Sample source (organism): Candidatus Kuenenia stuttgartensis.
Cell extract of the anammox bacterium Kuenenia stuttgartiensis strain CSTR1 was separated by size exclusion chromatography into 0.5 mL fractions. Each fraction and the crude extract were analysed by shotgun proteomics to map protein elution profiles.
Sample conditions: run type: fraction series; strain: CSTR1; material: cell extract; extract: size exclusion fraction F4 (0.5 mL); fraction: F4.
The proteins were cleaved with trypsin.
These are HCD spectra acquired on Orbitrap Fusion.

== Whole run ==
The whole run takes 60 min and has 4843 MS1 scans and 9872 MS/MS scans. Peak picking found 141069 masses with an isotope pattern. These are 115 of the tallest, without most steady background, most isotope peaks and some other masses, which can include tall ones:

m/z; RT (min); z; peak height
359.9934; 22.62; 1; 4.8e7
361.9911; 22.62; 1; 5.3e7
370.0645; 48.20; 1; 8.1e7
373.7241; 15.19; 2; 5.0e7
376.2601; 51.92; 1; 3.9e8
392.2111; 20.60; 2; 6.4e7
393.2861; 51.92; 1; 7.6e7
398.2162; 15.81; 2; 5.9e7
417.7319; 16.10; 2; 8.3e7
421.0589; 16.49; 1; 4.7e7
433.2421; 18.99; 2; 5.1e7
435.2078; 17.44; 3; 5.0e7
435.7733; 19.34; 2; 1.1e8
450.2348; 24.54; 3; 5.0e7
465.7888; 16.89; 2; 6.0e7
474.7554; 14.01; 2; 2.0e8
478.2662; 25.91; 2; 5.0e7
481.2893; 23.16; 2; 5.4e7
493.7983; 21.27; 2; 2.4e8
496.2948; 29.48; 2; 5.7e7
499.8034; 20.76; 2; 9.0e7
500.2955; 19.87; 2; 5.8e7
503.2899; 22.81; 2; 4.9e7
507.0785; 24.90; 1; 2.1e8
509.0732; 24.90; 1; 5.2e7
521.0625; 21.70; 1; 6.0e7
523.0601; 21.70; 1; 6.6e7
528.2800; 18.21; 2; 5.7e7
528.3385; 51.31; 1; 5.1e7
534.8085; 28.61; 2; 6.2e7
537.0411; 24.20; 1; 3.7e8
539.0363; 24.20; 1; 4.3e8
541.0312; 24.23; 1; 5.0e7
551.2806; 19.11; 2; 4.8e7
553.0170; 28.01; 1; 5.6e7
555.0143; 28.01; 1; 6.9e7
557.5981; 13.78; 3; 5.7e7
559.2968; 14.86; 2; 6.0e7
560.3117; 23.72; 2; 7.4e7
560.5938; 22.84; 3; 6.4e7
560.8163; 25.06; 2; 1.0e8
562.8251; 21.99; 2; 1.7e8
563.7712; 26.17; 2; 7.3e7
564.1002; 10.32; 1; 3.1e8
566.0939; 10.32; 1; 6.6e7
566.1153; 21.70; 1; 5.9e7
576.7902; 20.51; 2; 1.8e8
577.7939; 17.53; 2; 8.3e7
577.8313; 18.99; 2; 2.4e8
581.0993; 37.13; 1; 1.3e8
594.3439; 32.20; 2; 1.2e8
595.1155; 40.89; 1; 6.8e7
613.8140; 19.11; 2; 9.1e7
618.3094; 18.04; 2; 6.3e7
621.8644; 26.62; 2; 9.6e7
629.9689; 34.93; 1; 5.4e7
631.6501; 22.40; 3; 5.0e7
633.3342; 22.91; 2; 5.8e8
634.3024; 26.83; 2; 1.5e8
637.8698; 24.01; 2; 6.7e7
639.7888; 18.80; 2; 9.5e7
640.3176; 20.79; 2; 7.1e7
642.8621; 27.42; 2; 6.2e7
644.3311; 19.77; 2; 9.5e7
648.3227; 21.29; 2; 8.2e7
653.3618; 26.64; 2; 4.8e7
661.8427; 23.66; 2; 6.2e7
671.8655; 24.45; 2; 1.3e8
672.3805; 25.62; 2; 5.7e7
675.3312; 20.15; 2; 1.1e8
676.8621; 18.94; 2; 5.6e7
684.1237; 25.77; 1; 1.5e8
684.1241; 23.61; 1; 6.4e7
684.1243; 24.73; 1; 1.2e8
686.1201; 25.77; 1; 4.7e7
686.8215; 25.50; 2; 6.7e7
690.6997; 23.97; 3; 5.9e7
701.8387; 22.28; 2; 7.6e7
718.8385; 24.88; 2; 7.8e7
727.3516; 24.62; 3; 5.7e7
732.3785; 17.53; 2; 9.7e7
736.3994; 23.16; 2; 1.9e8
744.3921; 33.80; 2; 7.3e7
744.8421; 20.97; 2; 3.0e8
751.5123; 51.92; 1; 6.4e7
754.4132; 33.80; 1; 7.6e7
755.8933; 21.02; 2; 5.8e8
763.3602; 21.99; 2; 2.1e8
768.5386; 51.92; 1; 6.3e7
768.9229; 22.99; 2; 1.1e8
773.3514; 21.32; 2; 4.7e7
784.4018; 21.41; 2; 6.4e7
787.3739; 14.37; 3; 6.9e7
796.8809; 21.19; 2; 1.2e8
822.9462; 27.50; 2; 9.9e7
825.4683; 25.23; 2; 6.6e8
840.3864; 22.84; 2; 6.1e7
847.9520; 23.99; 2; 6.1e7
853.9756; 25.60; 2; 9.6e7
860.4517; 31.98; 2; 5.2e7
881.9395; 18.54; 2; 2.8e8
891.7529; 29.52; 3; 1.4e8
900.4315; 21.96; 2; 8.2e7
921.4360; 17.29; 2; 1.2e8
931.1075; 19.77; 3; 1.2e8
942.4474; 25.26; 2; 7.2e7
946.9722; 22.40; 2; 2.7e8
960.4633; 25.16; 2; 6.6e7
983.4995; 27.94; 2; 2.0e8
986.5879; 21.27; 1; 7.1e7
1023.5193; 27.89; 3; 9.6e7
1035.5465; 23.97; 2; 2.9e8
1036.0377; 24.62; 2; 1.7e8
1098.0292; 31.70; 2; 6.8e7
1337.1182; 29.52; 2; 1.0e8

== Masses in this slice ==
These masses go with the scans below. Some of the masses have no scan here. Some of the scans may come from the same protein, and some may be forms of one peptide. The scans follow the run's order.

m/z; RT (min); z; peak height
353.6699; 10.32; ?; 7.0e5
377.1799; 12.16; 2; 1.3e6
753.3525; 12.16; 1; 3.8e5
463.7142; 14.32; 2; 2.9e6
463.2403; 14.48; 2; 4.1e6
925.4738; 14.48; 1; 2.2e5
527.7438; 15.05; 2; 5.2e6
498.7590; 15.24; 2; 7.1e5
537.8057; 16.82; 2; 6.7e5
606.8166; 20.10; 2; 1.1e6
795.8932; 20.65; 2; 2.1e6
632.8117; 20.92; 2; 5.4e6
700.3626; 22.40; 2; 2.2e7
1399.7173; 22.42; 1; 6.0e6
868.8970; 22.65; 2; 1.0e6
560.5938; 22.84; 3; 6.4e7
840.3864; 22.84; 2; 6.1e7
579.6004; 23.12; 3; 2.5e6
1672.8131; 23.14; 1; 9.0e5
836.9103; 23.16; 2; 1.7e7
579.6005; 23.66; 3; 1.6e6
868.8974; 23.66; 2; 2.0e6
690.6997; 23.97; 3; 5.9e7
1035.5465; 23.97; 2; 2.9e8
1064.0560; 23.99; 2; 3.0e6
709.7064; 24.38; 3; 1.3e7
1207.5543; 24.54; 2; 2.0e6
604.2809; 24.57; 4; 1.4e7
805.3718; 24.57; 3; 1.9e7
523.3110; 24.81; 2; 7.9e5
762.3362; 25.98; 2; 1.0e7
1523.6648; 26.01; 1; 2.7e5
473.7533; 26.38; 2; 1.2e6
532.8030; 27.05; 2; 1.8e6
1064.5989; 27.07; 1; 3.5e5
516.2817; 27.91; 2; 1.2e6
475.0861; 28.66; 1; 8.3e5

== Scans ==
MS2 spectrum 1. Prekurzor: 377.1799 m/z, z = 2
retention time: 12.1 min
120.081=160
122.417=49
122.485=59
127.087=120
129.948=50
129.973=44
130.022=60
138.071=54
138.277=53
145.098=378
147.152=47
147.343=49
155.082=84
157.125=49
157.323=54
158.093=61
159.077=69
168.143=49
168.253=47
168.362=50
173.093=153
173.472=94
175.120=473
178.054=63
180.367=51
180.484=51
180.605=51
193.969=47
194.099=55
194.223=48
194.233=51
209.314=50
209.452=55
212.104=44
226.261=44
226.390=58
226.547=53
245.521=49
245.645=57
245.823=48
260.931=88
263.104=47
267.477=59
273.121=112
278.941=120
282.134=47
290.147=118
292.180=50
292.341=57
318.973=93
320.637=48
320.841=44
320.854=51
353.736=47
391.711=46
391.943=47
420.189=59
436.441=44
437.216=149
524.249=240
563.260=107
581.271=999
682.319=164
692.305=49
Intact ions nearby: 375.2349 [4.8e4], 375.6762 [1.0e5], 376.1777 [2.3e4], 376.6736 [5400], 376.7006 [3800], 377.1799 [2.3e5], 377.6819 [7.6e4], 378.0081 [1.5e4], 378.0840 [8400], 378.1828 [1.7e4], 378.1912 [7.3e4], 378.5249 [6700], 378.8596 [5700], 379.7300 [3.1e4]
Proposed sequence: ATGSFDR, 0.99
Explained peaks:
immonium F	120.08
a2+	145.10
b2-H2O+	155.08
y1-NH3+	158.09
internal-TG	159.08
b2+	173.09
y1+	175.12
b3-H2O+	212.10
internal-FD	263.10
y2-NH3+	273.12
y5-H2O++	282.13
y2+	290.15
y3-NH3+	420.19
y3+	437.22
y4+	524.25
y5-H2O+	563.26
y5+	581.27
y6+	682.32

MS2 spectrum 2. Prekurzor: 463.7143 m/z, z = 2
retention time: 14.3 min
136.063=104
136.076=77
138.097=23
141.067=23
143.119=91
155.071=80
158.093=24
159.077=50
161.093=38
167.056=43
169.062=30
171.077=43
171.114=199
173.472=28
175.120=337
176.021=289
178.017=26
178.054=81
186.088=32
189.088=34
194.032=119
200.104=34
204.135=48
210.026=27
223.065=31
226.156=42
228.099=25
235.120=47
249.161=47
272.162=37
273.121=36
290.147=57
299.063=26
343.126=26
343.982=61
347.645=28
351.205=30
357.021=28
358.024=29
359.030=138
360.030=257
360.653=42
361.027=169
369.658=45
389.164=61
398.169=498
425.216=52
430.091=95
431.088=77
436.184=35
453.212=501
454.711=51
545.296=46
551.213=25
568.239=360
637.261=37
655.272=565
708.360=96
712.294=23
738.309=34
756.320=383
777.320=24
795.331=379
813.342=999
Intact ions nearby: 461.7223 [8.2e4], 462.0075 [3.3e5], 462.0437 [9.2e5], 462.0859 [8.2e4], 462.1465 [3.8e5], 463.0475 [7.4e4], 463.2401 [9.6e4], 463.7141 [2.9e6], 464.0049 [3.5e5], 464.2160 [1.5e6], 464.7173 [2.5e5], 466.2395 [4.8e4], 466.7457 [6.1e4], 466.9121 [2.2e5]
Proposed sequence: LGTSDYDR, 0.99
Explained peaks:
immonium Y	136.08
internal-GT-H2O	141.07
a2+	143.12
y1-NH3+	158.09
internal-GT	159.08
internal-TS-CO	161.09
internal-TS-H2O	171.08
b2+	171.11
y1+	175.12
internal-TS	189.09
b3+	272.16
y2-NH3+	273.12
y2+	290.15
y6-H2O++	369.66
y7-H2O++	398.17
y3-NH3+	436.18
y3+	453.21
parent-H2O++	454.71
y4-NH3+	551.21
y4+	568.24
y5-H2O+	637.26
y5+	655.27
y6-H2O+	738.31
y6+	756.32
y7-H2O+	795.33
y7+	813.34

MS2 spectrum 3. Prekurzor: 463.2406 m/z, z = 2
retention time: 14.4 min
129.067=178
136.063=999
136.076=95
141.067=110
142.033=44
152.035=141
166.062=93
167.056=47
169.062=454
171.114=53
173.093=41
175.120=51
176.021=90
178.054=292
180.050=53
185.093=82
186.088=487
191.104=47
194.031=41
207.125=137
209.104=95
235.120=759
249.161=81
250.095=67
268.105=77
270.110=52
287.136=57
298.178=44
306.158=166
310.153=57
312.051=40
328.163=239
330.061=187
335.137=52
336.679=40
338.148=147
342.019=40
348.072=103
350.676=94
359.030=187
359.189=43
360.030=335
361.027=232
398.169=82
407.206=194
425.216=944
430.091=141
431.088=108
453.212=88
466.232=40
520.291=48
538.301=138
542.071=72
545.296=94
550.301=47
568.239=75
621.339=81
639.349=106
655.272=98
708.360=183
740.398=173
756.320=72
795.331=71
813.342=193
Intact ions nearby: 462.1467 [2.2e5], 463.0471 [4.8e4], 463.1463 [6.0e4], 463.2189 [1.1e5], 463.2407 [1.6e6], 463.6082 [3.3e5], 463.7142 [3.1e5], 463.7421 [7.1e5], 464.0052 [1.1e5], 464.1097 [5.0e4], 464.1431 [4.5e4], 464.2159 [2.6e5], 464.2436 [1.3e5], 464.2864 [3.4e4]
Proposed sequence: GQTTLPHAT, 0.99
Explained peaks:
b2-NH3+	169.06
y2-H2O+	173.09
b2+	186.09
y2+	191.10
b3-NH3+	270.11
b3+	287.14
internal-PHA	306.16
y3-H2O+	310.15
y3+	328.16
b7-H2O++	359.19
y4-H2O+	407.21
y4+	425.22
y5-H2O+	520.29
y5+	538.30
y6-H2O+	621.34
y6+	639.35
y7+	740.40

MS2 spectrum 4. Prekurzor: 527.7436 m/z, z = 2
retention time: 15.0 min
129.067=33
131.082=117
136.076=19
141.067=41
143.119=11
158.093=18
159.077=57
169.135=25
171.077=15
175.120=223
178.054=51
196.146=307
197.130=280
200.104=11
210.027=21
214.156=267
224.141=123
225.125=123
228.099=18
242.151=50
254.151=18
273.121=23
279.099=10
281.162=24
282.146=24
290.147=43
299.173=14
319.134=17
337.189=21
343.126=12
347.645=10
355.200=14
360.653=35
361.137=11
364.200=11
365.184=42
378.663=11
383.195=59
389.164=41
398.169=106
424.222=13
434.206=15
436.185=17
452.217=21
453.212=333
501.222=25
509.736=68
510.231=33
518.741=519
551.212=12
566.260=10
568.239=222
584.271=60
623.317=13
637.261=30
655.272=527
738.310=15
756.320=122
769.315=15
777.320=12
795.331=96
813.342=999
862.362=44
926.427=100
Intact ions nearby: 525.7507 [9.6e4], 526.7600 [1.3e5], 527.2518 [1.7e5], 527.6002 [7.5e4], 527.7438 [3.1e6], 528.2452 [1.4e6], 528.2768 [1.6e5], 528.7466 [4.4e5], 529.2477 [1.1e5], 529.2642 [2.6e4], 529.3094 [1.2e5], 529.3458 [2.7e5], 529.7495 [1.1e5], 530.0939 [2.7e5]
Relative to scan 2, the neutral mass is about 128.06 Da heavier. The peaks in common include scan 2's y1+, y2+, y3+, y4+, y5+, y6+ and y7+. Shifted by that mass: scan 2's b2+ to 299.17 (b3+ here).
Proposed sequence: QLGTSDYDR, 0.99
Explained peaks:
internal-GT-CO	131.08
immonium Y	136.08
internal-GT-H2O	141.07
y1-NH3+	158.09
internal-GT	159.08
y1+	175.12
a2+	214.16
b2-H2O+	224.14
b2-NH3+	225.13
b2+	242.15
y2-NH3+	273.12
internal-DY	279.10
b3-H2O+	281.16
b3-NH3+	282.15
y2+	290.15
b3+	299.17
y5-H2O++	319.13
internal-GTSD	361.14
y6++	378.66
b4-NH3+	383.20
y7-H2O++	398.17
y3-NH3+	436.19
y3+	453.21
parent-H2O++	518.74
y4-NH3+	551.21
y4+	568.24
b6-H2O+	584.27
y5-H2O+	637.26
y5+	655.27
y6-H2O+	738.31
y6+	756.32
y7-H2O+	795.33
y7+	813.34
b8-H2O+	862.36
y8+	926.43

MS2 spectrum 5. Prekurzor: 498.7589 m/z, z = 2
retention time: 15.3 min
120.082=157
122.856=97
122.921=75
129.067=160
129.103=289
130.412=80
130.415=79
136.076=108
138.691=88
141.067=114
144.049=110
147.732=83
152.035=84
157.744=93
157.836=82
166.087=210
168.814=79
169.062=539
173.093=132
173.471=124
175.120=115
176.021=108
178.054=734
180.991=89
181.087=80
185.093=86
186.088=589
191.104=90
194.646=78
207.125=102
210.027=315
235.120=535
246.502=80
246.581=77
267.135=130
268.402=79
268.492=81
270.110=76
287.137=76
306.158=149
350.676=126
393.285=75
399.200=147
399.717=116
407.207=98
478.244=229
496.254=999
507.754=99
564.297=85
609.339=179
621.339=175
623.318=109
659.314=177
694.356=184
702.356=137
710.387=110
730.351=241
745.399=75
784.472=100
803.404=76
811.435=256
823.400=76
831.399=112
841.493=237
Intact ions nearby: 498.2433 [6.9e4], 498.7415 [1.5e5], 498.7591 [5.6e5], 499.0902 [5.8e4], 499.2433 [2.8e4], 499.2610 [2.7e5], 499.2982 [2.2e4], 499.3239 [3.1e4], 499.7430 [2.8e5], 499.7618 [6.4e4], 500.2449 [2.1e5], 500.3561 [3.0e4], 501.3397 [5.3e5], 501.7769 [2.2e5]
Compared with scan 3, this peptide measures about 71.04 Da heavier. Shared peaks include that scan's b2+ and b3+. Shifted by that mass: that scan's y3+ to 399.20 (y4+ here), y4+ to 496.25 (y5+ here), y5+ to 609.34 (y6+ here), y6+ to 710.39 (y7+ here), y7+ to 811.44 (y8+ here).
Proposed sequence: GQTTLPHATA, 0.99
Explained peaks:
b2-NH3+	169.06
y2-H2O+	173.09
b2+	186.09
y2+	191.10
b3-NH3+	270.11
b3+	287.14
internal-PHA	306.16
y4+	399.20
internal-PHAT	407.21
y5-H2O+	478.24
y5+	496.25
y6+	609.34
y7+	710.39
y8+	811.44

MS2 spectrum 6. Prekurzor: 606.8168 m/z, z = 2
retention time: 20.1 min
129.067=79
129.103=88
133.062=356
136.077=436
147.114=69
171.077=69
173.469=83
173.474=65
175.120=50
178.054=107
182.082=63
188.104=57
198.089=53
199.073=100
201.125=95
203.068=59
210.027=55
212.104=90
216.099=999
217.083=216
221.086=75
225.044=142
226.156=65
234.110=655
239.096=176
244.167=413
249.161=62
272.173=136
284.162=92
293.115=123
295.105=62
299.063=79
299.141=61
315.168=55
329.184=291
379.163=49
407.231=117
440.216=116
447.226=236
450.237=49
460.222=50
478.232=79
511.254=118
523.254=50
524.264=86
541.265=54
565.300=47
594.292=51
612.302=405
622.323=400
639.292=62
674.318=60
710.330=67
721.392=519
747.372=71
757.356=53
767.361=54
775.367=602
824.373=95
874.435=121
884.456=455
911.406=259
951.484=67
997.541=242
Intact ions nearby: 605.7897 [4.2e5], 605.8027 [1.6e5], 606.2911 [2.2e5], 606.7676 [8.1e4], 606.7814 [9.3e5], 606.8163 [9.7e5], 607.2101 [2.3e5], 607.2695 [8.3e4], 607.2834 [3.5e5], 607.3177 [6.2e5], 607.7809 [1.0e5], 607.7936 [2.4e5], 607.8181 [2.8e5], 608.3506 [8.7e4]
Proposed sequence: TNLYVGSAYPK, 0.99
Explained peaks:
y1-H2O+	129.10
immonium Y	136.08
y1+	147.11
a2+	188.10
b2-H2O+	198.09
b2-NH3+	199.07
b2+	216.10
y2-H2O+	226.16
y2+	244.17
internal-VGSA	315.17
b3+	329.18
internal-GSAY	379.16
y3+	407.23
y5+	565.30
y6+	622.32
y7+	721.39
y8+	884.46
y9+	997.54

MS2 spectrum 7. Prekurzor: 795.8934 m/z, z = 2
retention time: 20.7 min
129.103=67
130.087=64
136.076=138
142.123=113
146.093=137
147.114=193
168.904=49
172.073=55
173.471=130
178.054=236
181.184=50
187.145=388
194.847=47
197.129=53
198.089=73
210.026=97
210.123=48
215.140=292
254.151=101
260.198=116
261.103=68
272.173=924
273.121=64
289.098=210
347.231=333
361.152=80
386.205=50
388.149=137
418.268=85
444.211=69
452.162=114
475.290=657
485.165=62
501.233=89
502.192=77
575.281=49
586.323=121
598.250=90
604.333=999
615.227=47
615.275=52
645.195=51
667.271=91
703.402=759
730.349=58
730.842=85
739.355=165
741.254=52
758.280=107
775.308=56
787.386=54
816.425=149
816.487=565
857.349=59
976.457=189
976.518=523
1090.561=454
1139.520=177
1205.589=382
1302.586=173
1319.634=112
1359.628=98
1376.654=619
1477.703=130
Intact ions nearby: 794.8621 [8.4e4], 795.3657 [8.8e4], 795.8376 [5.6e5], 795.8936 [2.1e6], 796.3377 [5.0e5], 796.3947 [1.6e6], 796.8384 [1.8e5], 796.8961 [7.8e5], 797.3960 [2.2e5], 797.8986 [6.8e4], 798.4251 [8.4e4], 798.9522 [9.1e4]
Proposed sequence: ITGNDNC(+57.02)LVEGASIK, 0.99
Explained peaks:
y1-H2O+	129.10
y1-NH3+	130.09
y1+	147.11
internal-GN	172.07
a2+	187.15
b2-H2O+	197.13
b2+	215.14
b3-H2O+	254.15
y2+	260.20
internal-TGN	273.12
y3+	347.23
b4+	386.21
internal-TGND	388.15
y4+	418.27
y5+	475.29
b5+	501.23
y6-H2O+	586.32
b6-NH3+	598.25
y6+	604.33
b6+	615.28
y7+	703.40
y14-H2O++	730.35
y14-NH3++	730.84
y14++	739.36
b7-NH3+	758.28
b7+	775.31
parent-NH3++	787.39
y8+	816.49
y9+	976.52
y10+	1090.56
y11+	1205.59
y12+	1319.63
y13-NH3+	1359.63
y13+	1376.65
y14+	1477.70

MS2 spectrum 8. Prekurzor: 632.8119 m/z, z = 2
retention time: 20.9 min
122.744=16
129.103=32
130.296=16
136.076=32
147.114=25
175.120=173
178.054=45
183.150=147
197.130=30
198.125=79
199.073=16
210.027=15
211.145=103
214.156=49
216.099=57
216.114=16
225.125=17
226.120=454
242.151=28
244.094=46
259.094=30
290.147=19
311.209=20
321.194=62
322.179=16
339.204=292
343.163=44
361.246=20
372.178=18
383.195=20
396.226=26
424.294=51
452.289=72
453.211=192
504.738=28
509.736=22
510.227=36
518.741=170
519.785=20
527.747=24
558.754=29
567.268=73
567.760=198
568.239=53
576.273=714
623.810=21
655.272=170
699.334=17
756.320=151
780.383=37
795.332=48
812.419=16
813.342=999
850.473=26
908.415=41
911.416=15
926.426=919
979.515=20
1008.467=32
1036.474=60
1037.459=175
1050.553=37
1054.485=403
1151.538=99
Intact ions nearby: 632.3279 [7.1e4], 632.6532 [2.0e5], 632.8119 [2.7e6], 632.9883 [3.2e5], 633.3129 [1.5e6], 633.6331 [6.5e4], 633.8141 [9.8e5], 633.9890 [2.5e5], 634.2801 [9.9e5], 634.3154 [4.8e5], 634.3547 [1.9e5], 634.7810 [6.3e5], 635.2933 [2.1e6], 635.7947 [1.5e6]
Relative to scan 4, the neutral mass is about 210.14 Da heavier. The peaks in common include scan 4's y1+, y2+, y3+, y4+, y5+, y6+, y7+ and y8+. Moved by the same mass: that scan's b2+ to 452.29 (b4+ here).
Proposed sequence: LPQLGTSDYDR, 0.99
Explained peaks:
immonium Y	136.08
y1+	175.12
a2+	183.15
internal-PQ-CO	198.13
b2+	211.15
internal-QL-CO	214.16
internal-PQ	226.12
internal-QL	242.15
y2+	290.15
a3+	311.21
b3-H2O+	321.19
b3-NH3+	322.18
b3+	339.20
internal-PQLG	396.23
a4+	424.29
b4+	452.29
y3+	453.21
y9-H2O++	518.74
y9++	527.75
y10-H2O++	567.27
y10-NH3++	567.76
y4+	568.24
y10++	576.27
parent-H2O++	623.81
y5+	655.27
y6+	756.32
y7-H2O+	795.33
b8+	812.42
y7+	813.34
y8-H2O+	908.42
y8+	926.43
y9-H2O+	1036.47
y9-NH3+	1037.46
y9+	1054.49
y10+	1151.54

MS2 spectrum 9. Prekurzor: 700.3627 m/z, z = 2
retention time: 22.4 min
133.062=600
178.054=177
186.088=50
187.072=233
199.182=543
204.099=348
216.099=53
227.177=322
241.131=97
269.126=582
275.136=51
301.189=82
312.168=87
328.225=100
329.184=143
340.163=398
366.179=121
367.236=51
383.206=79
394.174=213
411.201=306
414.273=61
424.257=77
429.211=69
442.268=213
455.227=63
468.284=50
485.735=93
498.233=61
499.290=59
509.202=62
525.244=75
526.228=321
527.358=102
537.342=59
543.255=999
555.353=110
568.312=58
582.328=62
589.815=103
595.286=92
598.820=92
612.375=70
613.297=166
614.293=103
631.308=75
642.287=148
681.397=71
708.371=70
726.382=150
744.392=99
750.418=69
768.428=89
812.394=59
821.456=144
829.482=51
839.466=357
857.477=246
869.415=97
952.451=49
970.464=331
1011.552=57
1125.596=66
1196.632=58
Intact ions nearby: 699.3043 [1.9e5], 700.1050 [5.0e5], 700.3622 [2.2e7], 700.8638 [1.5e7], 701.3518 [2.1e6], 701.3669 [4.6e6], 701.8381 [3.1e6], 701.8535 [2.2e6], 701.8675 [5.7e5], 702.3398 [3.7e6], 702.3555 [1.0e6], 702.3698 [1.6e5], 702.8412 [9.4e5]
Proposed sequence: LITGGLGSSAPGNAAN, 0.99
Explained peaks:
y1+	133.06
y2-H2O+	186.09
y2-NH3+	187.07
a2+	199.18
y2+	204.10
internal-TGG	216.10
b2+	227.18
internal-PGN	269.13
y3+	275.14
b3+	328.23
internal-ITGG	329.18
internal-APGN	340.16
b4-H2O+	367.24
internal-PGNAA	411.20
a5+	414.27
b5-H2O+	424.26
b5+	442.27
y6-NH3+	526.23
a6+	527.36
b6-H2O+	537.34
y6+	543.26
b6+	555.35
b7+	612.38
y7+	614.29
b8-H2O+	681.40
b9-H2O+	768.43
a10+	829.48
b10-H2O+	839.47
b10+	857.48
b12+	1011.55
b13+	1125.60
b14+	1196.63

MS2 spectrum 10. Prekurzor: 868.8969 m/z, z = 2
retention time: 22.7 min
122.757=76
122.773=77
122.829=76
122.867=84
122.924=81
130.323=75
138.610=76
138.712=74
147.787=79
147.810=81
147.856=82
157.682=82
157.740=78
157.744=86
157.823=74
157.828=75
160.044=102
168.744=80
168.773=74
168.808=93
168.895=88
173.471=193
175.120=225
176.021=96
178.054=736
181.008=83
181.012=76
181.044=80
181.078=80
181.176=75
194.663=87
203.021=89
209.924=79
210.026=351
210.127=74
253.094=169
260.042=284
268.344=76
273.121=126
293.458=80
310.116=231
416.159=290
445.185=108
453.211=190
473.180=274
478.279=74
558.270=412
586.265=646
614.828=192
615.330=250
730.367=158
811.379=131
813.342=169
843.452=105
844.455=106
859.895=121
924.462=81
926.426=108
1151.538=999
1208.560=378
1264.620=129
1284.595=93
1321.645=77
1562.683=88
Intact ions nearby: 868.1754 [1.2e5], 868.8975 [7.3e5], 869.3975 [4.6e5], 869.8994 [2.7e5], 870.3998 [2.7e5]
Proposed sequence: DH(+57.02)YLPQLGTSDYDR, 0.45 or (+57.02)-DHYLPQLGTSDYDR, 0.20 or other, 0.35
The site of the modification is ambiguous.
Explained peaks, taking the likeliest candidate:
y1+	175.12
y2-NH3+	273.12
b2+	310.12
a3+	445.19
y3+	453.21
b3+	473.18
a4+	558.27
b4+	586.27
b6+	811.38
y7+	813.34
parent-H2O++	859.90
b7+	924.46
y8+	926.43
y10+	1151.54
y11+	1264.62
b11+	1284.60
b13+	1562.68

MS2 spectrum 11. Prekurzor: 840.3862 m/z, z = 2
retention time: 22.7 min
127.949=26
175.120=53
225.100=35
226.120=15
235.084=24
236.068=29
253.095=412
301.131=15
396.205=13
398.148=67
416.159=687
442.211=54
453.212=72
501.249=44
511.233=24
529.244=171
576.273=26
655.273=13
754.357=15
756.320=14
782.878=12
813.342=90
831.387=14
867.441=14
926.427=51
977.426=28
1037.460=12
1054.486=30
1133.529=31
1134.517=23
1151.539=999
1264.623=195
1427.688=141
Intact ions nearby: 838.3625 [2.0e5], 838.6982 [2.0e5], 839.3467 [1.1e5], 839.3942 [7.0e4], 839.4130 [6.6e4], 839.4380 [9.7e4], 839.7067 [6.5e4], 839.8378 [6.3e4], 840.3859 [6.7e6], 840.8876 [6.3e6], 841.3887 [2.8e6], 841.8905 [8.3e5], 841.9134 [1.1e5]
Relative to scan 8, the neutral mass is about 415.15 Da heavier. Shared peaks include that scan's y3+, y5+, y6+, y7+, y8+, y9+, y10+ and y10++. Shifted by that mass: scan 8's b3+ to 754.36 (b6+ here), b4+ to 867.44 (b7+ here).
Proposed sequence: DHYLPQLGTSDYDR, 0.99
Explained peaks:
y1+	175.12
a2+	225.10
internal-PQ	226.12
b2-H2O+	235.08
b2+	253.10
internal-HY	301.13
b3-H2O+	398.15
b3+	416.16
y3+	453.21
a4+	501.25
b4-H2O+	511.23
b4+	529.24
y10++	576.27
y5+	655.27
b6+	754.36
y6+	756.32
y13++	782.88
y7+	813.34
parent-H2O++	831.39
b7+	867.44
y8+	926.43
y9-NH3+	1037.46
y9+	1054.49
y10-H2O+	1133.53
y10-NH3+	1134.52
y10+	1151.54
y11+	1264.62
y12+	1427.69

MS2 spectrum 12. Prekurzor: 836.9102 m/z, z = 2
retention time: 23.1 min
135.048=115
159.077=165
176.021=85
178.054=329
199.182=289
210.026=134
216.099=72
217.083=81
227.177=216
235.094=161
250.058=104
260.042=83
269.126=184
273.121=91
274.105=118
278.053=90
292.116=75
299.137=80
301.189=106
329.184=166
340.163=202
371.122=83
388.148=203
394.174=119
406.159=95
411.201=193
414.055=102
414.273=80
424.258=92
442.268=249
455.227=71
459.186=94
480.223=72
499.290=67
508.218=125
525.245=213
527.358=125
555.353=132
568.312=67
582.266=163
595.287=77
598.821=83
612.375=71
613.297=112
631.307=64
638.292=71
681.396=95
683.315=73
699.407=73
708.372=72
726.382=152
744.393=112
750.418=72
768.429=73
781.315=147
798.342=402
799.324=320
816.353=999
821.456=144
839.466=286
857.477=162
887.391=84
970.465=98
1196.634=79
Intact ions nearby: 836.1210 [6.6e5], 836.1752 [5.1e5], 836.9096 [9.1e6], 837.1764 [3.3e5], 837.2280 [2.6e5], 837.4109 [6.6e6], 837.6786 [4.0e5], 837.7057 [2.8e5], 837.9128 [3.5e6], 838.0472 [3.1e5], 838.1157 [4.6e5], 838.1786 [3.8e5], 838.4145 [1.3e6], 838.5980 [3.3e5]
Compared with scan 9, this peptide measures about 273.10 Da heavier. The peaks in common include that scan's b2+, b5+, b6+, b7+, b10+ and b14+. Shifted by that mass: that scan's y1+ to 406.16 (y4+ here), y6+ to 816.35 (y9+ here), y7+ to 887.39 (y10+ here).
Proposed sequence: LITGGLGSSAPGNAANGTD, 0.99
Explained peaks:
internal-TG	159.08
a2+	199.18
internal-TGG	216.10
y2-H2O+	217.08
b2+	227.18
y2+	235.09
internal-PGN	269.13
internal-NGT	273.12
y3-H2O+	274.11
y3+	292.12
internal-ITGG	329.18
internal-APGN	340.16
y4-H2O+	388.15
y4+	406.16
internal-PGNAA	411.20
a5+	414.27
b5-H2O+	424.26
b5+	442.27
y5-H2O+	459.19
internal-PGNAAN	525.25
a6+	527.36
b6+	555.35
b7+	612.38
b8-H2O+	681.40
b8+	699.41
b9-H2O+	768.43
y9-H2O+	798.34
y9-NH3+	799.32
y9+	816.35
b10-H2O+	839.47
b10+	857.48
y10+	887.39
b14+	1196.63

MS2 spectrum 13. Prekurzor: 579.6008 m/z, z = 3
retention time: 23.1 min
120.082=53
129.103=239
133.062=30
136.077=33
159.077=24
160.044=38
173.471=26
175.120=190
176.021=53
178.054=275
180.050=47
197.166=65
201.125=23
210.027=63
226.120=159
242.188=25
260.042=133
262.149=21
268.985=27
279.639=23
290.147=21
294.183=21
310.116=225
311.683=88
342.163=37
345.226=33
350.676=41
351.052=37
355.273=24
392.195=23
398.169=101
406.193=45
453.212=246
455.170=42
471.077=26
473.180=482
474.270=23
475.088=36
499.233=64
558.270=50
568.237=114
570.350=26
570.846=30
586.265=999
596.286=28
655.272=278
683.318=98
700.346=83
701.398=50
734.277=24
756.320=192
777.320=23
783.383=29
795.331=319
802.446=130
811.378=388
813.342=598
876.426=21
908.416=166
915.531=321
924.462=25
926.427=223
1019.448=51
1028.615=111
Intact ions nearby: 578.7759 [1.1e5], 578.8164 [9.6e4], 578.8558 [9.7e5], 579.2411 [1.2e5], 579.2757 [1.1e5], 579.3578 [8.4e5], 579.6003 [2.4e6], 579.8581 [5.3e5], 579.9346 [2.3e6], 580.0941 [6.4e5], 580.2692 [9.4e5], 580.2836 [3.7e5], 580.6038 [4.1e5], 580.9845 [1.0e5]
Against scan 11, this peptide measures about 57.02 Da heavier. Shared peaks include that scan's y1+, y3+, y5+, y6+, y7+ and y8+. Moved by the same mass: scan 11's b2+ to 310.12, b3+ to 473.18, b4+ to 586.27, b6+ to 811.38, b7+ to 924.46.
Proposed sequence: (+57.02)-DHYLPQLGTSDYDR, 0.60 or DH(+57.02)YLPQLGTSDYDR, 0.15 or other, 0.25
The site of the modification is ambiguous.
Explained peaks, taking the likeliest candidate:
immonium Y	136.08
internal-GT	159.08
y1+	175.12
internal-PQ	226.12
y2+	290.15
b2+	310.12
b5++	342.16
y7-H2O++	398.17
b6++	406.19
y3+	453.21
b3-H2O+	455.17
b3+	473.18
a4+	558.27
y4+	568.24
b4+	586.27
y5+	655.27
b5+	683.32
y6+	756.32
a6+	783.38
y7-H2O+	795.33
b6+	811.38
y7+	813.34
y8-H2O+	908.42
b7+	924.46
y8+	926.43

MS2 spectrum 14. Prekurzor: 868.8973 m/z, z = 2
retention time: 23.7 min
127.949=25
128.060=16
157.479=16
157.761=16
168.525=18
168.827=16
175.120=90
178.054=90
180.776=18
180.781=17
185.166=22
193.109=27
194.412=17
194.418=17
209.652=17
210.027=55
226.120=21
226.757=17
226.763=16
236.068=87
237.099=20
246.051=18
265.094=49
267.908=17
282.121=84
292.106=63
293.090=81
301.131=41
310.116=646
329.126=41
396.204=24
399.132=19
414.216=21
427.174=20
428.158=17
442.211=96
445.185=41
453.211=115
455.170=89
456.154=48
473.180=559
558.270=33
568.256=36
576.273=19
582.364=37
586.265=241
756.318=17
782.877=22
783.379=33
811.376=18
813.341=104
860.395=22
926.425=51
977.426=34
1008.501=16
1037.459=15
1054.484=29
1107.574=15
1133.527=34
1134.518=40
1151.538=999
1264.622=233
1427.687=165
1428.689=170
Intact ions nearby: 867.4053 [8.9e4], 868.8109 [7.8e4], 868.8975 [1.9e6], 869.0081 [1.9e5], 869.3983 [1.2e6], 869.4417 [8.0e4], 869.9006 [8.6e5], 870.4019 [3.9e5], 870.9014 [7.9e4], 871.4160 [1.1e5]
Compared with scan 11, the neutral mass is about 57.02 Da heavier. Recurring here: scan 11's y7+, y8+, y9+, y10+, y10++, y11+, y12+ and y13++. Moved by the same mass: that scan's b2+ to 310.12, b3+ to 473.18, b4+ to 586.27, b6+ to 811.38.
Proposed sequence: (+57.02)-DHYLPQLGTSDYDR, 0.75 or DH(+57.02)YLPQLGTSDYDR, 0.10 or D(+57.02)HYLPQLGTSDYDR, 0.05
The site of the modification is ambiguous.
Explained peaks, taking the likeliest candidate:
y1+	175.12
internal-PQ	226.12
a2+	282.12
b2-H2O+	292.11
internal-HY	301.13
b2+	310.12
internal-HYL	414.22
a3+	445.19
y3+	453.21
b3-H2O+	455.17
b3+	473.18
a4+	558.27
b4-H2O+	568.26
y10++	576.27
b4+	586.27
y6+	756.32
y13++	782.88
a6+	783.38
b6+	811.38
y7+	813.34
parent-NH3++	860.40
y8+	926.43
y9-NH3+	1037.46
y9+	1054.48
y10-H2O+	1133.53
y10-NH3+	1134.52
y10+	1151.54
y11+	1264.62
y12+	1427.69
y12+ 13C	1428.69

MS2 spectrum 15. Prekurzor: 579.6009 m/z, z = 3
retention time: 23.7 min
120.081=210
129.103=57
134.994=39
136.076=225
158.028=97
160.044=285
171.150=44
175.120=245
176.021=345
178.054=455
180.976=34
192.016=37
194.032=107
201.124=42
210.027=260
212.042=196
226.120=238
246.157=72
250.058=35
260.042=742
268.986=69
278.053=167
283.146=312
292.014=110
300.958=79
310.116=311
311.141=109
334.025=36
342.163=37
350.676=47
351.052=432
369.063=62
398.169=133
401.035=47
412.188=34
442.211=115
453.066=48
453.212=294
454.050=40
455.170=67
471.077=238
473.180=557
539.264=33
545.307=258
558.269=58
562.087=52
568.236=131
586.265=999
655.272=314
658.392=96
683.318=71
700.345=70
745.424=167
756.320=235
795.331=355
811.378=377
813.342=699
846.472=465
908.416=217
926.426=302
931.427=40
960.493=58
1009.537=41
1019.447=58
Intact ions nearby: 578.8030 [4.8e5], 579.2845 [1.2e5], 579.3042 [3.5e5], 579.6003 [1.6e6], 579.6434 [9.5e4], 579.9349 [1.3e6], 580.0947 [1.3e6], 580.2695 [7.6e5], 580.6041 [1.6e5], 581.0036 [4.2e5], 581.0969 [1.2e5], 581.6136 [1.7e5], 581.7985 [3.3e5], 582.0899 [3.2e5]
Relative to scan 11, the neutral mass is about 57.02 Da heavier. Shared peaks include that scan's y1+, y3+, y5+, y6+, y7+ and y8+. Shifted by that mass: that scan's b2+ to 310.12, b3+ to 473.18, b4+ to 586.27, b6+ to 811.38.
Proposed sequence: (+57.02)-DHYLPQLGTSDYDR, 0.55 or DH(+57.02)YLPQLGTSDYDR, 0.15 or other, 0.30
The site of the modification is ambiguous.
Explained peaks, taking the likeliest candidate:
immonium Y	136.08
y1+	175.12
internal-PQ	226.12
b2+	310.12
b5++	342.16
y7-H2O++	398.17
y3+	453.21
b3-H2O+	455.17
b3+	473.18
a4+	558.27
y4+	568.24
b4+	586.27
y5+	655.27
b5+	683.32
y6+	756.32
y7-H2O+	795.33
b6+	811.38
y7+	813.34
y8-H2O+	908.42
y8+	926.43

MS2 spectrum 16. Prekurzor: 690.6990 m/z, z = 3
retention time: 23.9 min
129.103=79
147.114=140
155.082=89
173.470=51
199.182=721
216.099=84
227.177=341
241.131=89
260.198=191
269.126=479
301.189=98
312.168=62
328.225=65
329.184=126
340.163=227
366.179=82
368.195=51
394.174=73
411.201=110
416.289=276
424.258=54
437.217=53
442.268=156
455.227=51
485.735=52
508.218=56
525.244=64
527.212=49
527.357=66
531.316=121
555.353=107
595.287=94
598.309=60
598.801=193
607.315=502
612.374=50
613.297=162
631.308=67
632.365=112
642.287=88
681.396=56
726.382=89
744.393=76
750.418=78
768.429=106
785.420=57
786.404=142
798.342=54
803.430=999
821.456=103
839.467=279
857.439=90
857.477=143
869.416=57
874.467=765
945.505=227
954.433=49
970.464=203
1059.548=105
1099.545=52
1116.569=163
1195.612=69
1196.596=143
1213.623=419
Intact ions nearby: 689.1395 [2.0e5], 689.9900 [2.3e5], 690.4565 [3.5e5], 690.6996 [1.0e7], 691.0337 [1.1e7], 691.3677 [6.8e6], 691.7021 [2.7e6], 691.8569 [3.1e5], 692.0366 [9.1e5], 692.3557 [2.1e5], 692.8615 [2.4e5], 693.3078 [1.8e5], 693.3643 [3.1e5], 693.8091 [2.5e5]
Relative to scan 12, this peptide measures about 397.27 Da heavier. The peaks in common include scan 12's b2+, b5+, b6+, b7+ and b10+. Moved by the same mass: that scan's y2+ to 632.37 (y6+ here), y4+ to 803.43 (y8+ here), y9+ to 1213.62 (y13+ here).
Proposed sequence: LITGGLGSSAPGNAANGTDGVLK, 0.99
Explained peaks:
y1-H2O+	129.10
y1+	147.11
internal-PG	155.08
a2+	199.18
internal-TGG	216.10
b2+	227.18
y2+	260.20
internal-PGN	269.13
b3+	328.23
internal-ITGG	329.18
internal-APGN	340.16
internal-PGNAA	411.20
y4+	416.29
b5-H2O+	424.26
b5+	442.27
internal-PGNAAN	525.24
a6+	527.36
y5+	531.32
b6+	555.35
y13-H2O++	598.31
y13-NH3++	598.80
y13++	607.32
b7+	612.37
y6+	632.37
b8-H2O+	681.40
b9-H2O+	768.43
y8-H2O+	785.42
y8-NH3+	786.40
y8+	803.43
b10-H2O+	839.47
y9-NH3+	857.44
b10+	857.48
y9+	874.47
y10+	945.51
y11+	1059.55
y12-NH3+	1099.55
y12+	1116.57
y13-H2O+	1195.61
y13-NH3+	1196.60
y13+	1213.62

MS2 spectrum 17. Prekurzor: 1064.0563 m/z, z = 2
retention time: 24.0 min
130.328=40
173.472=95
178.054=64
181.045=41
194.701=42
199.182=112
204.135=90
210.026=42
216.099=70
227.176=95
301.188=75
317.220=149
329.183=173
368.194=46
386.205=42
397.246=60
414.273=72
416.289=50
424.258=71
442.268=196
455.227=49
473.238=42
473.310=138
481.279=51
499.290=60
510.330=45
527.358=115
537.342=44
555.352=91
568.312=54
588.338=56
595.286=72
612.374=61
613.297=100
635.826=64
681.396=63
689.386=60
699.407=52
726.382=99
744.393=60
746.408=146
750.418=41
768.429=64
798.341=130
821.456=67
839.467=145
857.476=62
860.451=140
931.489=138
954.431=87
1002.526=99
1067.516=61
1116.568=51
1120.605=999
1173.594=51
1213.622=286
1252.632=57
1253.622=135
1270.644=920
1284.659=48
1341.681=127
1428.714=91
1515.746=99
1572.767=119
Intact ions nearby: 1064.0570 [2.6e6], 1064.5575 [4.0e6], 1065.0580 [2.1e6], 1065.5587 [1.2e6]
Proposed sequence: none found

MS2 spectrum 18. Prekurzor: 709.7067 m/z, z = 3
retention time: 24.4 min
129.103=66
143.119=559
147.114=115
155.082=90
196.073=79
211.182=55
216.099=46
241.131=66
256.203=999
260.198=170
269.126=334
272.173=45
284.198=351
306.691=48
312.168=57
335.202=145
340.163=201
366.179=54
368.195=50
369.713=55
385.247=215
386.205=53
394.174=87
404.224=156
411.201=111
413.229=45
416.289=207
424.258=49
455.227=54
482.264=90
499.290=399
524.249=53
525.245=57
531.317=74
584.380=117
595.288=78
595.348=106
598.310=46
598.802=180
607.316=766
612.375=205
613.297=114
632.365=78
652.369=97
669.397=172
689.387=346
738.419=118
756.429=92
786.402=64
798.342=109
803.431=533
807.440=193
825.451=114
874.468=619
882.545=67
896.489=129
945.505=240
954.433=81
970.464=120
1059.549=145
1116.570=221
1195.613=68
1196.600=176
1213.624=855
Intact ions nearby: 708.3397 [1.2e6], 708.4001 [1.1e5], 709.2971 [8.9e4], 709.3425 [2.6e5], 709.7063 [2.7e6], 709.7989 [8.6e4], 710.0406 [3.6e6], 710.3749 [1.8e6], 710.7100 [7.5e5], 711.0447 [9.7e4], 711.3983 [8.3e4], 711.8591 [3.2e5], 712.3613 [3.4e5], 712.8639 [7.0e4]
Against scan 16, this peptide measures about 57.02 Da heavier. Recurring here: scan 16's y6+, y8+, y9+, y10+, y11+, y12+, y13+ and y13++. Moved by the same mass: that scan's b2+ to 284.20, b3+ to 385.25, b5+ to 499.29, b6+ to 612.38, b7+ to 669.40.
Proposed sequence: (+57.02)-LITGGLGSSAPGNAANGTDGVLK, 0.70 or other, 0.30
Explained peaks:
y1-H2O+	129.10
a1+	143.12
y1+	147.11
internal-PG	155.08
internal-TGG	216.10
a2+	256.20
y2+	260.20
internal-PGN	269.13
b2+	284.20
internal-APGN	340.16
b3+	385.25
internal-PGNAA	411.20
y4+	416.29
b4-H2O+	424.26
b5+	499.29
internal-PGNAAN	525.25
y5+	531.32
a6+	584.38
y13-H2O++	598.31
y13-NH3++	598.80
y13++	607.32
b6+	612.38
y6+	632.37
b7+	669.40
y7+	689.39
b8-H2O+	738.42
b8+	756.43
y8-NH3+	786.40
y8+	803.43
b9-H2O+	825.45
y9+	874.47
b10-H2O+	896.49
y10+	945.51
y11+	1059.55
y12+	1116.57
y13-H2O+	1195.61
y13-NH3+	1196.60
y13+	1213.62

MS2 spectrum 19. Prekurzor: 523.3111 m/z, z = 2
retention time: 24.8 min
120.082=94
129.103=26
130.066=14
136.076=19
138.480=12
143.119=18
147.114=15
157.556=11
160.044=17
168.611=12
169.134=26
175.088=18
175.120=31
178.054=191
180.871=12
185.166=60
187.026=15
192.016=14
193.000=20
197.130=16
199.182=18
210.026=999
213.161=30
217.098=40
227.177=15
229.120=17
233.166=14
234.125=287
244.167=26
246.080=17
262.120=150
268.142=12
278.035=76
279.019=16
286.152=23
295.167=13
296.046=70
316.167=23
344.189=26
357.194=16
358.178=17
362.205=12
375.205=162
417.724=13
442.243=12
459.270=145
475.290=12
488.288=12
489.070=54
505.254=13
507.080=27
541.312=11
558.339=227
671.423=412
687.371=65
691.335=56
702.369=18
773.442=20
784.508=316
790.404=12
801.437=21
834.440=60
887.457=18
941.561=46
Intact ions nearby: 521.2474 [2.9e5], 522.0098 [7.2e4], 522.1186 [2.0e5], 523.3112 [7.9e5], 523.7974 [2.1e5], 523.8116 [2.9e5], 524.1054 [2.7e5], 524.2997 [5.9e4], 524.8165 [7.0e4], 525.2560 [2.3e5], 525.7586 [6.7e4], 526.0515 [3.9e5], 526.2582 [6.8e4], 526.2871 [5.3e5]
Proposed sequence: NFIIVGVQR, 0.99
Explained peaks:
immonium F	120.08
y1+	175.12
internal-IV-CO	185.17
internal-II-CO	199.18
internal-IV	213.16
internal-II	227.18
a2+	234.13
b2+	262.12
y2-NH3+	286.15
b3-H2O+	357.19
b3-NH3+	358.18
b3+	375.21
y4-NH3+	442.24
y4+	459.27
b4+	488.29
y5-NH3+	541.31
y5+	558.34
y6+	671.42
y7+	784.51

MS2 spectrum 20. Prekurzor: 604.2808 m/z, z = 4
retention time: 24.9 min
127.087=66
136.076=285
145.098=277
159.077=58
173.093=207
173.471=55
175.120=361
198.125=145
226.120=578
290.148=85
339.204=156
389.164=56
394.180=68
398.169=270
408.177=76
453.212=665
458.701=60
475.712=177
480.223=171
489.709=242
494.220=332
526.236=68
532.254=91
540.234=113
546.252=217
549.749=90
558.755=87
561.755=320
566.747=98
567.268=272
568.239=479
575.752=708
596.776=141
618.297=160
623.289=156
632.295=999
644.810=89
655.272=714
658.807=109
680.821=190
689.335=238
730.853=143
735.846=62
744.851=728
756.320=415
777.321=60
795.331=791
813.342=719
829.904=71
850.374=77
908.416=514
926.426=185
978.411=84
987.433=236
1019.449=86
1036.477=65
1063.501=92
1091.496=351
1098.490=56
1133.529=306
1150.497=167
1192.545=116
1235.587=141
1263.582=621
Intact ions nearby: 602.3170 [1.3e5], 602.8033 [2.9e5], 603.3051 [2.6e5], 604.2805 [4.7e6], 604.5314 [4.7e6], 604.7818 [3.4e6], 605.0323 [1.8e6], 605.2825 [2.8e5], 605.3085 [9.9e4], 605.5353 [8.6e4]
Against scan 11, this peptide measures about 734.34 Da heavier. Recurring here: scan 11's y1+, y3+, y5+, y6+, y7+ and y8+. Shifted by that mass: that scan's b2+ to 987.43 (b9+ here), b3+ to 1150.50 (b10+ here), b4+ to 1263.58 (b11+ here).
Proposed sequence: ATGSFDRDHYLPQLGTSDYDR, 0.99
Explained peaks:
immonium Y	136.08
a2+	145.10
internal-TG	159.08
b2+	173.09
y1+	175.12
internal-PQ-CO	198.13
internal-PQ	226.12
y2+	290.15
internal-LPQ	339.20
y7-H2O++	398.17
y3+	453.21
b9++	494.22
b10-H2O++	566.75
y10-H2O++	567.27
y4+	568.24
b10++	575.75
b11-H2O++	623.29
b11++	632.30
y5+	655.27
b12++	680.82
b13-H2O++	735.85
b13++	744.85
y6+	756.32
y7-H2O+	795.33
y7+	813.34
b15++	829.90
b8+	850.37
y8-H2O+	908.42
y8+	926.43
b9+	987.43
y9-H2O+	1036.48
y10-H2O+	1133.53
b10+	1150.50
a11+	1235.59
b11+	1263.58

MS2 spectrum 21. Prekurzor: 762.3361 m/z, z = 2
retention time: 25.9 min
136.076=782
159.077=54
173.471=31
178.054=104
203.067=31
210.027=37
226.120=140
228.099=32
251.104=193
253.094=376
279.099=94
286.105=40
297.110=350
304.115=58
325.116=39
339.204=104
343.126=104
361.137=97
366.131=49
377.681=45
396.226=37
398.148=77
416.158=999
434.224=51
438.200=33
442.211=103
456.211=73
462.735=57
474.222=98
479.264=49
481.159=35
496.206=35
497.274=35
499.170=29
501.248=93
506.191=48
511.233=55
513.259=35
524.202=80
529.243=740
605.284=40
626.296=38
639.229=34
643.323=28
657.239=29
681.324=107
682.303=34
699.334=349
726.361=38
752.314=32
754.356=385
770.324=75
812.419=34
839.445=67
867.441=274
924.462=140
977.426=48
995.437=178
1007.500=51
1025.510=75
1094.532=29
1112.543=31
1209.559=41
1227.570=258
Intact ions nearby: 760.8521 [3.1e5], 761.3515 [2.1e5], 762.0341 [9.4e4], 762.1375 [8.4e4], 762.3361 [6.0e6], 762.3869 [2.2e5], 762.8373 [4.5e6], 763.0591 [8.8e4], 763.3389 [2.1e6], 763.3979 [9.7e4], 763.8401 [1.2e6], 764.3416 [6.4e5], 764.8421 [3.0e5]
Against scan 11, the neutral mass is about 156.10 Da lighter. The peaks in common include scan 11's b2+, b3+, b4+, b6+ and b7+. Moved by the same mass: scan 11's y3+ to 297.11 (y2+ here), y5+ to 499.17 (y4+ here), y7+ to 657.24 (y6+ here), y8+ to 770.32 (y7+ here), y10+ to 995.44 (y9+ here).
Proposed sequence: DHYLPQLGTSDYD, 0.99
Explained peaks:
immonium Y	136.08
internal-GT	159.08
internal-SD	203.07
internal-PQ	226.12
b2+	253.09
y2-H2O+	279.10
internal-TSD-H2O	286.11
y2+	297.11
internal-TSD	304.12
internal-LPQ	339.20
internal-GTSD	361.14
internal-SDY	366.13
b6++	377.68
internal-PQLG	396.23
b3-H2O+	398.15
b3+	416.16
b7++	434.22
b8++	462.74
y4-H2O+	481.16
internal-PQLGT	497.27
y4+	499.17
a4+	501.25
b4-H2O+	511.23
b9++	513.26
b4+	529.24
b11-H2O++	605.28
b5+	626.30
y6-H2O+	639.23
y6+	657.24
a6+	726.36
y7-H2O+	752.31
b6+	754.36
y7+	770.32
a7+	839.45
b7+	867.44
b8+	924.46
y9-H2O+	977.43
y9+	995.44
b9-H2O+	1007.50
b9+	1025.51
b10-H2O+	1094.53
b10+	1112.54
b11-H2O+	1209.56
b11+	1227.57

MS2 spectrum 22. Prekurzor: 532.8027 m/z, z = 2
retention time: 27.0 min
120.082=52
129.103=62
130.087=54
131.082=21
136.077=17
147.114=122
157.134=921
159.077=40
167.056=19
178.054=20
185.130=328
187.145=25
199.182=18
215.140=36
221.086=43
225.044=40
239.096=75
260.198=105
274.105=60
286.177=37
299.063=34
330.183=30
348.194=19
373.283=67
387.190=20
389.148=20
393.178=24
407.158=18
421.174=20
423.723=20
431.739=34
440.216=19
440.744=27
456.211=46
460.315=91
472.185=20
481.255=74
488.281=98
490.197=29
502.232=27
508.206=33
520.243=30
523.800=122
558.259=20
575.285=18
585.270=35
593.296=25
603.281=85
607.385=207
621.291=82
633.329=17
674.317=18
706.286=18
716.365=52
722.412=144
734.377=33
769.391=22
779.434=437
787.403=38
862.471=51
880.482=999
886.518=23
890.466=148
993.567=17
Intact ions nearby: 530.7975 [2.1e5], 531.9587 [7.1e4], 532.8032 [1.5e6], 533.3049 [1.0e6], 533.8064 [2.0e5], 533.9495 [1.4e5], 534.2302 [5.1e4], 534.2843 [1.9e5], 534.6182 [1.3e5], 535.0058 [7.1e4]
Proposed sequence: ALTGDFSLLK, 0.99
Explained peaks:
immonium F	120.08
y1-H2O+	129.10
y1-NH3+	130.09
internal-TG-CO	131.08
y1+	147.11
a2+	157.13
internal-TG	159.08
b2+	185.13
internal-LT-CO	187.15
internal-LT	215.14
y2+	260.20
internal-TGD	274.11
b3+	286.18
internal-FSL-H2O	330.18
internal-FSL	348.19
y3+	373.28
internal-LTGD	387.19
internal-GDFS	407.16
internal-TGDF	421.17
y8-H2O++	431.74
b5-H2O+	440.22
y8++	440.74
y4+	460.32
y9-H2O++	488.28
parent-H2O++	523.80
y5+	607.39
b7-H2O+	674.32
y6+	722.41
y7+	779.43
b8-H2O+	787.40
y8-H2O+	862.47
y8+	880.48
y9+	993.57

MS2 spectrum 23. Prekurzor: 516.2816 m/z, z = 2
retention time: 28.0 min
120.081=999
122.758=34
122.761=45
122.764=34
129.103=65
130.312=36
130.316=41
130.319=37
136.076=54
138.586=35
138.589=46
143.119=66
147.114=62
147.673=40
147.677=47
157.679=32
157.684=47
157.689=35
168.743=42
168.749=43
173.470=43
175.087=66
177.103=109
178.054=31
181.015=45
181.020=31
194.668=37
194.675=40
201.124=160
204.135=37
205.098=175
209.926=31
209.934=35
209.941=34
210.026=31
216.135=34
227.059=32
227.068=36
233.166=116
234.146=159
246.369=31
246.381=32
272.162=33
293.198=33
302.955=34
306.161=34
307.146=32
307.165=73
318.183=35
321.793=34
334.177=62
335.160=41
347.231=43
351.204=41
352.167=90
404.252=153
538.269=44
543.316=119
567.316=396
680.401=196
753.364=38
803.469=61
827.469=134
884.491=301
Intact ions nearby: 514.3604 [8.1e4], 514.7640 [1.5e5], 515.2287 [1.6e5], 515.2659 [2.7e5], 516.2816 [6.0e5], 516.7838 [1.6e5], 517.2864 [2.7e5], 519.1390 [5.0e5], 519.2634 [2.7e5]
Proposed sequence: FGFIYGISK, 0.99
Explained peaks:
immonium F	120.08
y1-H2O+	129.10
immonium Y	136.08
y1+	147.11
a2+	177.10
internal-IS	201.12
b2+	205.10
y2-H2O+	216.14
y2+	234.15
internal-GFI	318.18
internal-IYG	334.18
y3+	347.23
b3+	352.17
y4+	404.25
y5+	567.32
y6+	680.40
y7+	827.47
y8+	884.49

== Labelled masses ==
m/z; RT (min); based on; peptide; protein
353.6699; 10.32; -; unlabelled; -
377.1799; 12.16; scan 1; ATGSFDR; S-layer protein (A0A6G7GLF5)
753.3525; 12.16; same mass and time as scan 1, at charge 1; ATGSFDR; S-layer protein (A0A6G7GLF5)
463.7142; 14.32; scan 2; LGTSDYDR; S-layer protein (A0A6G7GLF5)
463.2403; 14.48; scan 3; GQTTLPHAT; S-layer protein (A0A6G7GLF5)
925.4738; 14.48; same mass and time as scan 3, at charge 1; GQTTLPHAT; S-layer protein (A0A6G7GLF5)
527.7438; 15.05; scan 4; QLGTSDYDR; S-layer protein (A0A6G7GLF5)
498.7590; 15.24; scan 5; GQTTLPHATA; S-layer protein (A0A6G7GLF5)
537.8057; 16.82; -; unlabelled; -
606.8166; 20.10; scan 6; TNLYVGSAYPK; nodH
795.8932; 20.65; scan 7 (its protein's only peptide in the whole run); ITGNDNC(+57.02)LVEGASIK; Exported protein (Q1PXS7) (rests on one peptide)
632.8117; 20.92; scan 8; LPQLGTSDYDR; S-layer protein (A0A6G7GLF5)
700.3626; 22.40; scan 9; LITGGLGSSAPGNAAN; S-layer protein (A0A6G7GLF5)
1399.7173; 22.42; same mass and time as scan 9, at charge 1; LITGGLGSSAPGNAAN; S-layer protein (A0A6G7GLF5)
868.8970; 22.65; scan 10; DH(+57.02)YLPQLGTSDYDR (only a guess); S-layer protein (A0A6G7GLF5), if the peptide is right
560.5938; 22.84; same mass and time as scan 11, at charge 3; DHYLPQLGTSDYDR; S-layer protein (A0A6G7GLF5)
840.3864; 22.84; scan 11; DHYLPQLGTSDYDR; S-layer protein (A0A6G7GLF5)
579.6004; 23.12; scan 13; (+57.02)-DHYLPQLGTSDYDR (uncertain); S-layer protein (A0A6G7GLF5), if the peptide is right
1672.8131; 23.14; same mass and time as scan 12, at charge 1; LITGGLGSSAPGNAANGTD; S-layer protein (A0A6G7GLF5)
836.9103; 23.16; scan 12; LITGGLGSSAPGNAANGTD; S-layer protein (A0A6G7GLF5)
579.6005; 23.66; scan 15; (+57.02)-DHYLPQLGTSDYDR (uncertain); S-layer protein (A0A6G7GLF5), if the peptide is right
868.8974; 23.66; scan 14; (+57.02)-DHYLPQLGTSDYDR (site uncertain); S-layer protein (A0A6G7GLF5)
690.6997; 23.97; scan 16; LITGGLGSSAPGNAANGTDGVLK; S-layer protein (A0A6G7GLF5)
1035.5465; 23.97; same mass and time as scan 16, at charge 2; LITGGLGSSAPGNAANGTDGVLK; S-layer protein (A0A6G7GLF5)
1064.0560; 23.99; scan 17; unlabelled; -
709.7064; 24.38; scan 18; (+57.02)-LITGGLGSSAPGNAANGTDGVLK (uncertain); S-layer protein (A0A6G7GLF5), if the peptide is right
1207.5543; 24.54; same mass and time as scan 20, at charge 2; ATGSFDRDHYLPQLGTSDYDR; S-layer protein (A0A6G7GLF5)
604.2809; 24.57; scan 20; ATGSFDRDHYLPQLGTSDYDR; S-layer protein (A0A6G7GLF5)
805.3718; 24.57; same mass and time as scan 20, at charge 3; ATGSFDRDHYLPQLGTSDYDR; S-layer protein (A0A6G7GLF5)
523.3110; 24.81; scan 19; NFIIVGVQR; nodH
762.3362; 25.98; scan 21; DHYLPQLGTSDYD; S-layer protein (A0A6G7GLF5)
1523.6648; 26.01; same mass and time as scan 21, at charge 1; DHYLPQLGTSDYD; S-layer protein (A0A6G7GLF5)
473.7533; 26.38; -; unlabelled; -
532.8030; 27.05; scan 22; ALTGDFSLLK; nodH
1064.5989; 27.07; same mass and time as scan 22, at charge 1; ALTGDFSLLK; nodH
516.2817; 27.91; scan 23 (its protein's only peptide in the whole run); FGFIYGISK; Radical SAM core domain-containing protein (Q1PVG8) (rests on one peptide)
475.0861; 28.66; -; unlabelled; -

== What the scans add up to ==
- Scans 1, 2, 3, 4, 5, 8, 9, 11, 12, 14, 16, 20 and 21: 12 peptides of S-layer protein (KsCSTR_09970, A0A6G7GLF5, Kuenenia stuttgartiensis). These scans cover residues 36-56, 101-110 and 139-161 of its 1563 residues. Scans 10, 13, 15 and 18 may belong here too.
- Scans 6, 19 and 22: 3 peptides of Putative sulfotransferase NodH (nodH, Q1Q6X7, Kuenenia stuttgartiensis). These scans cover residues 3-11, 49-58 and 139-149 of its 253 residues.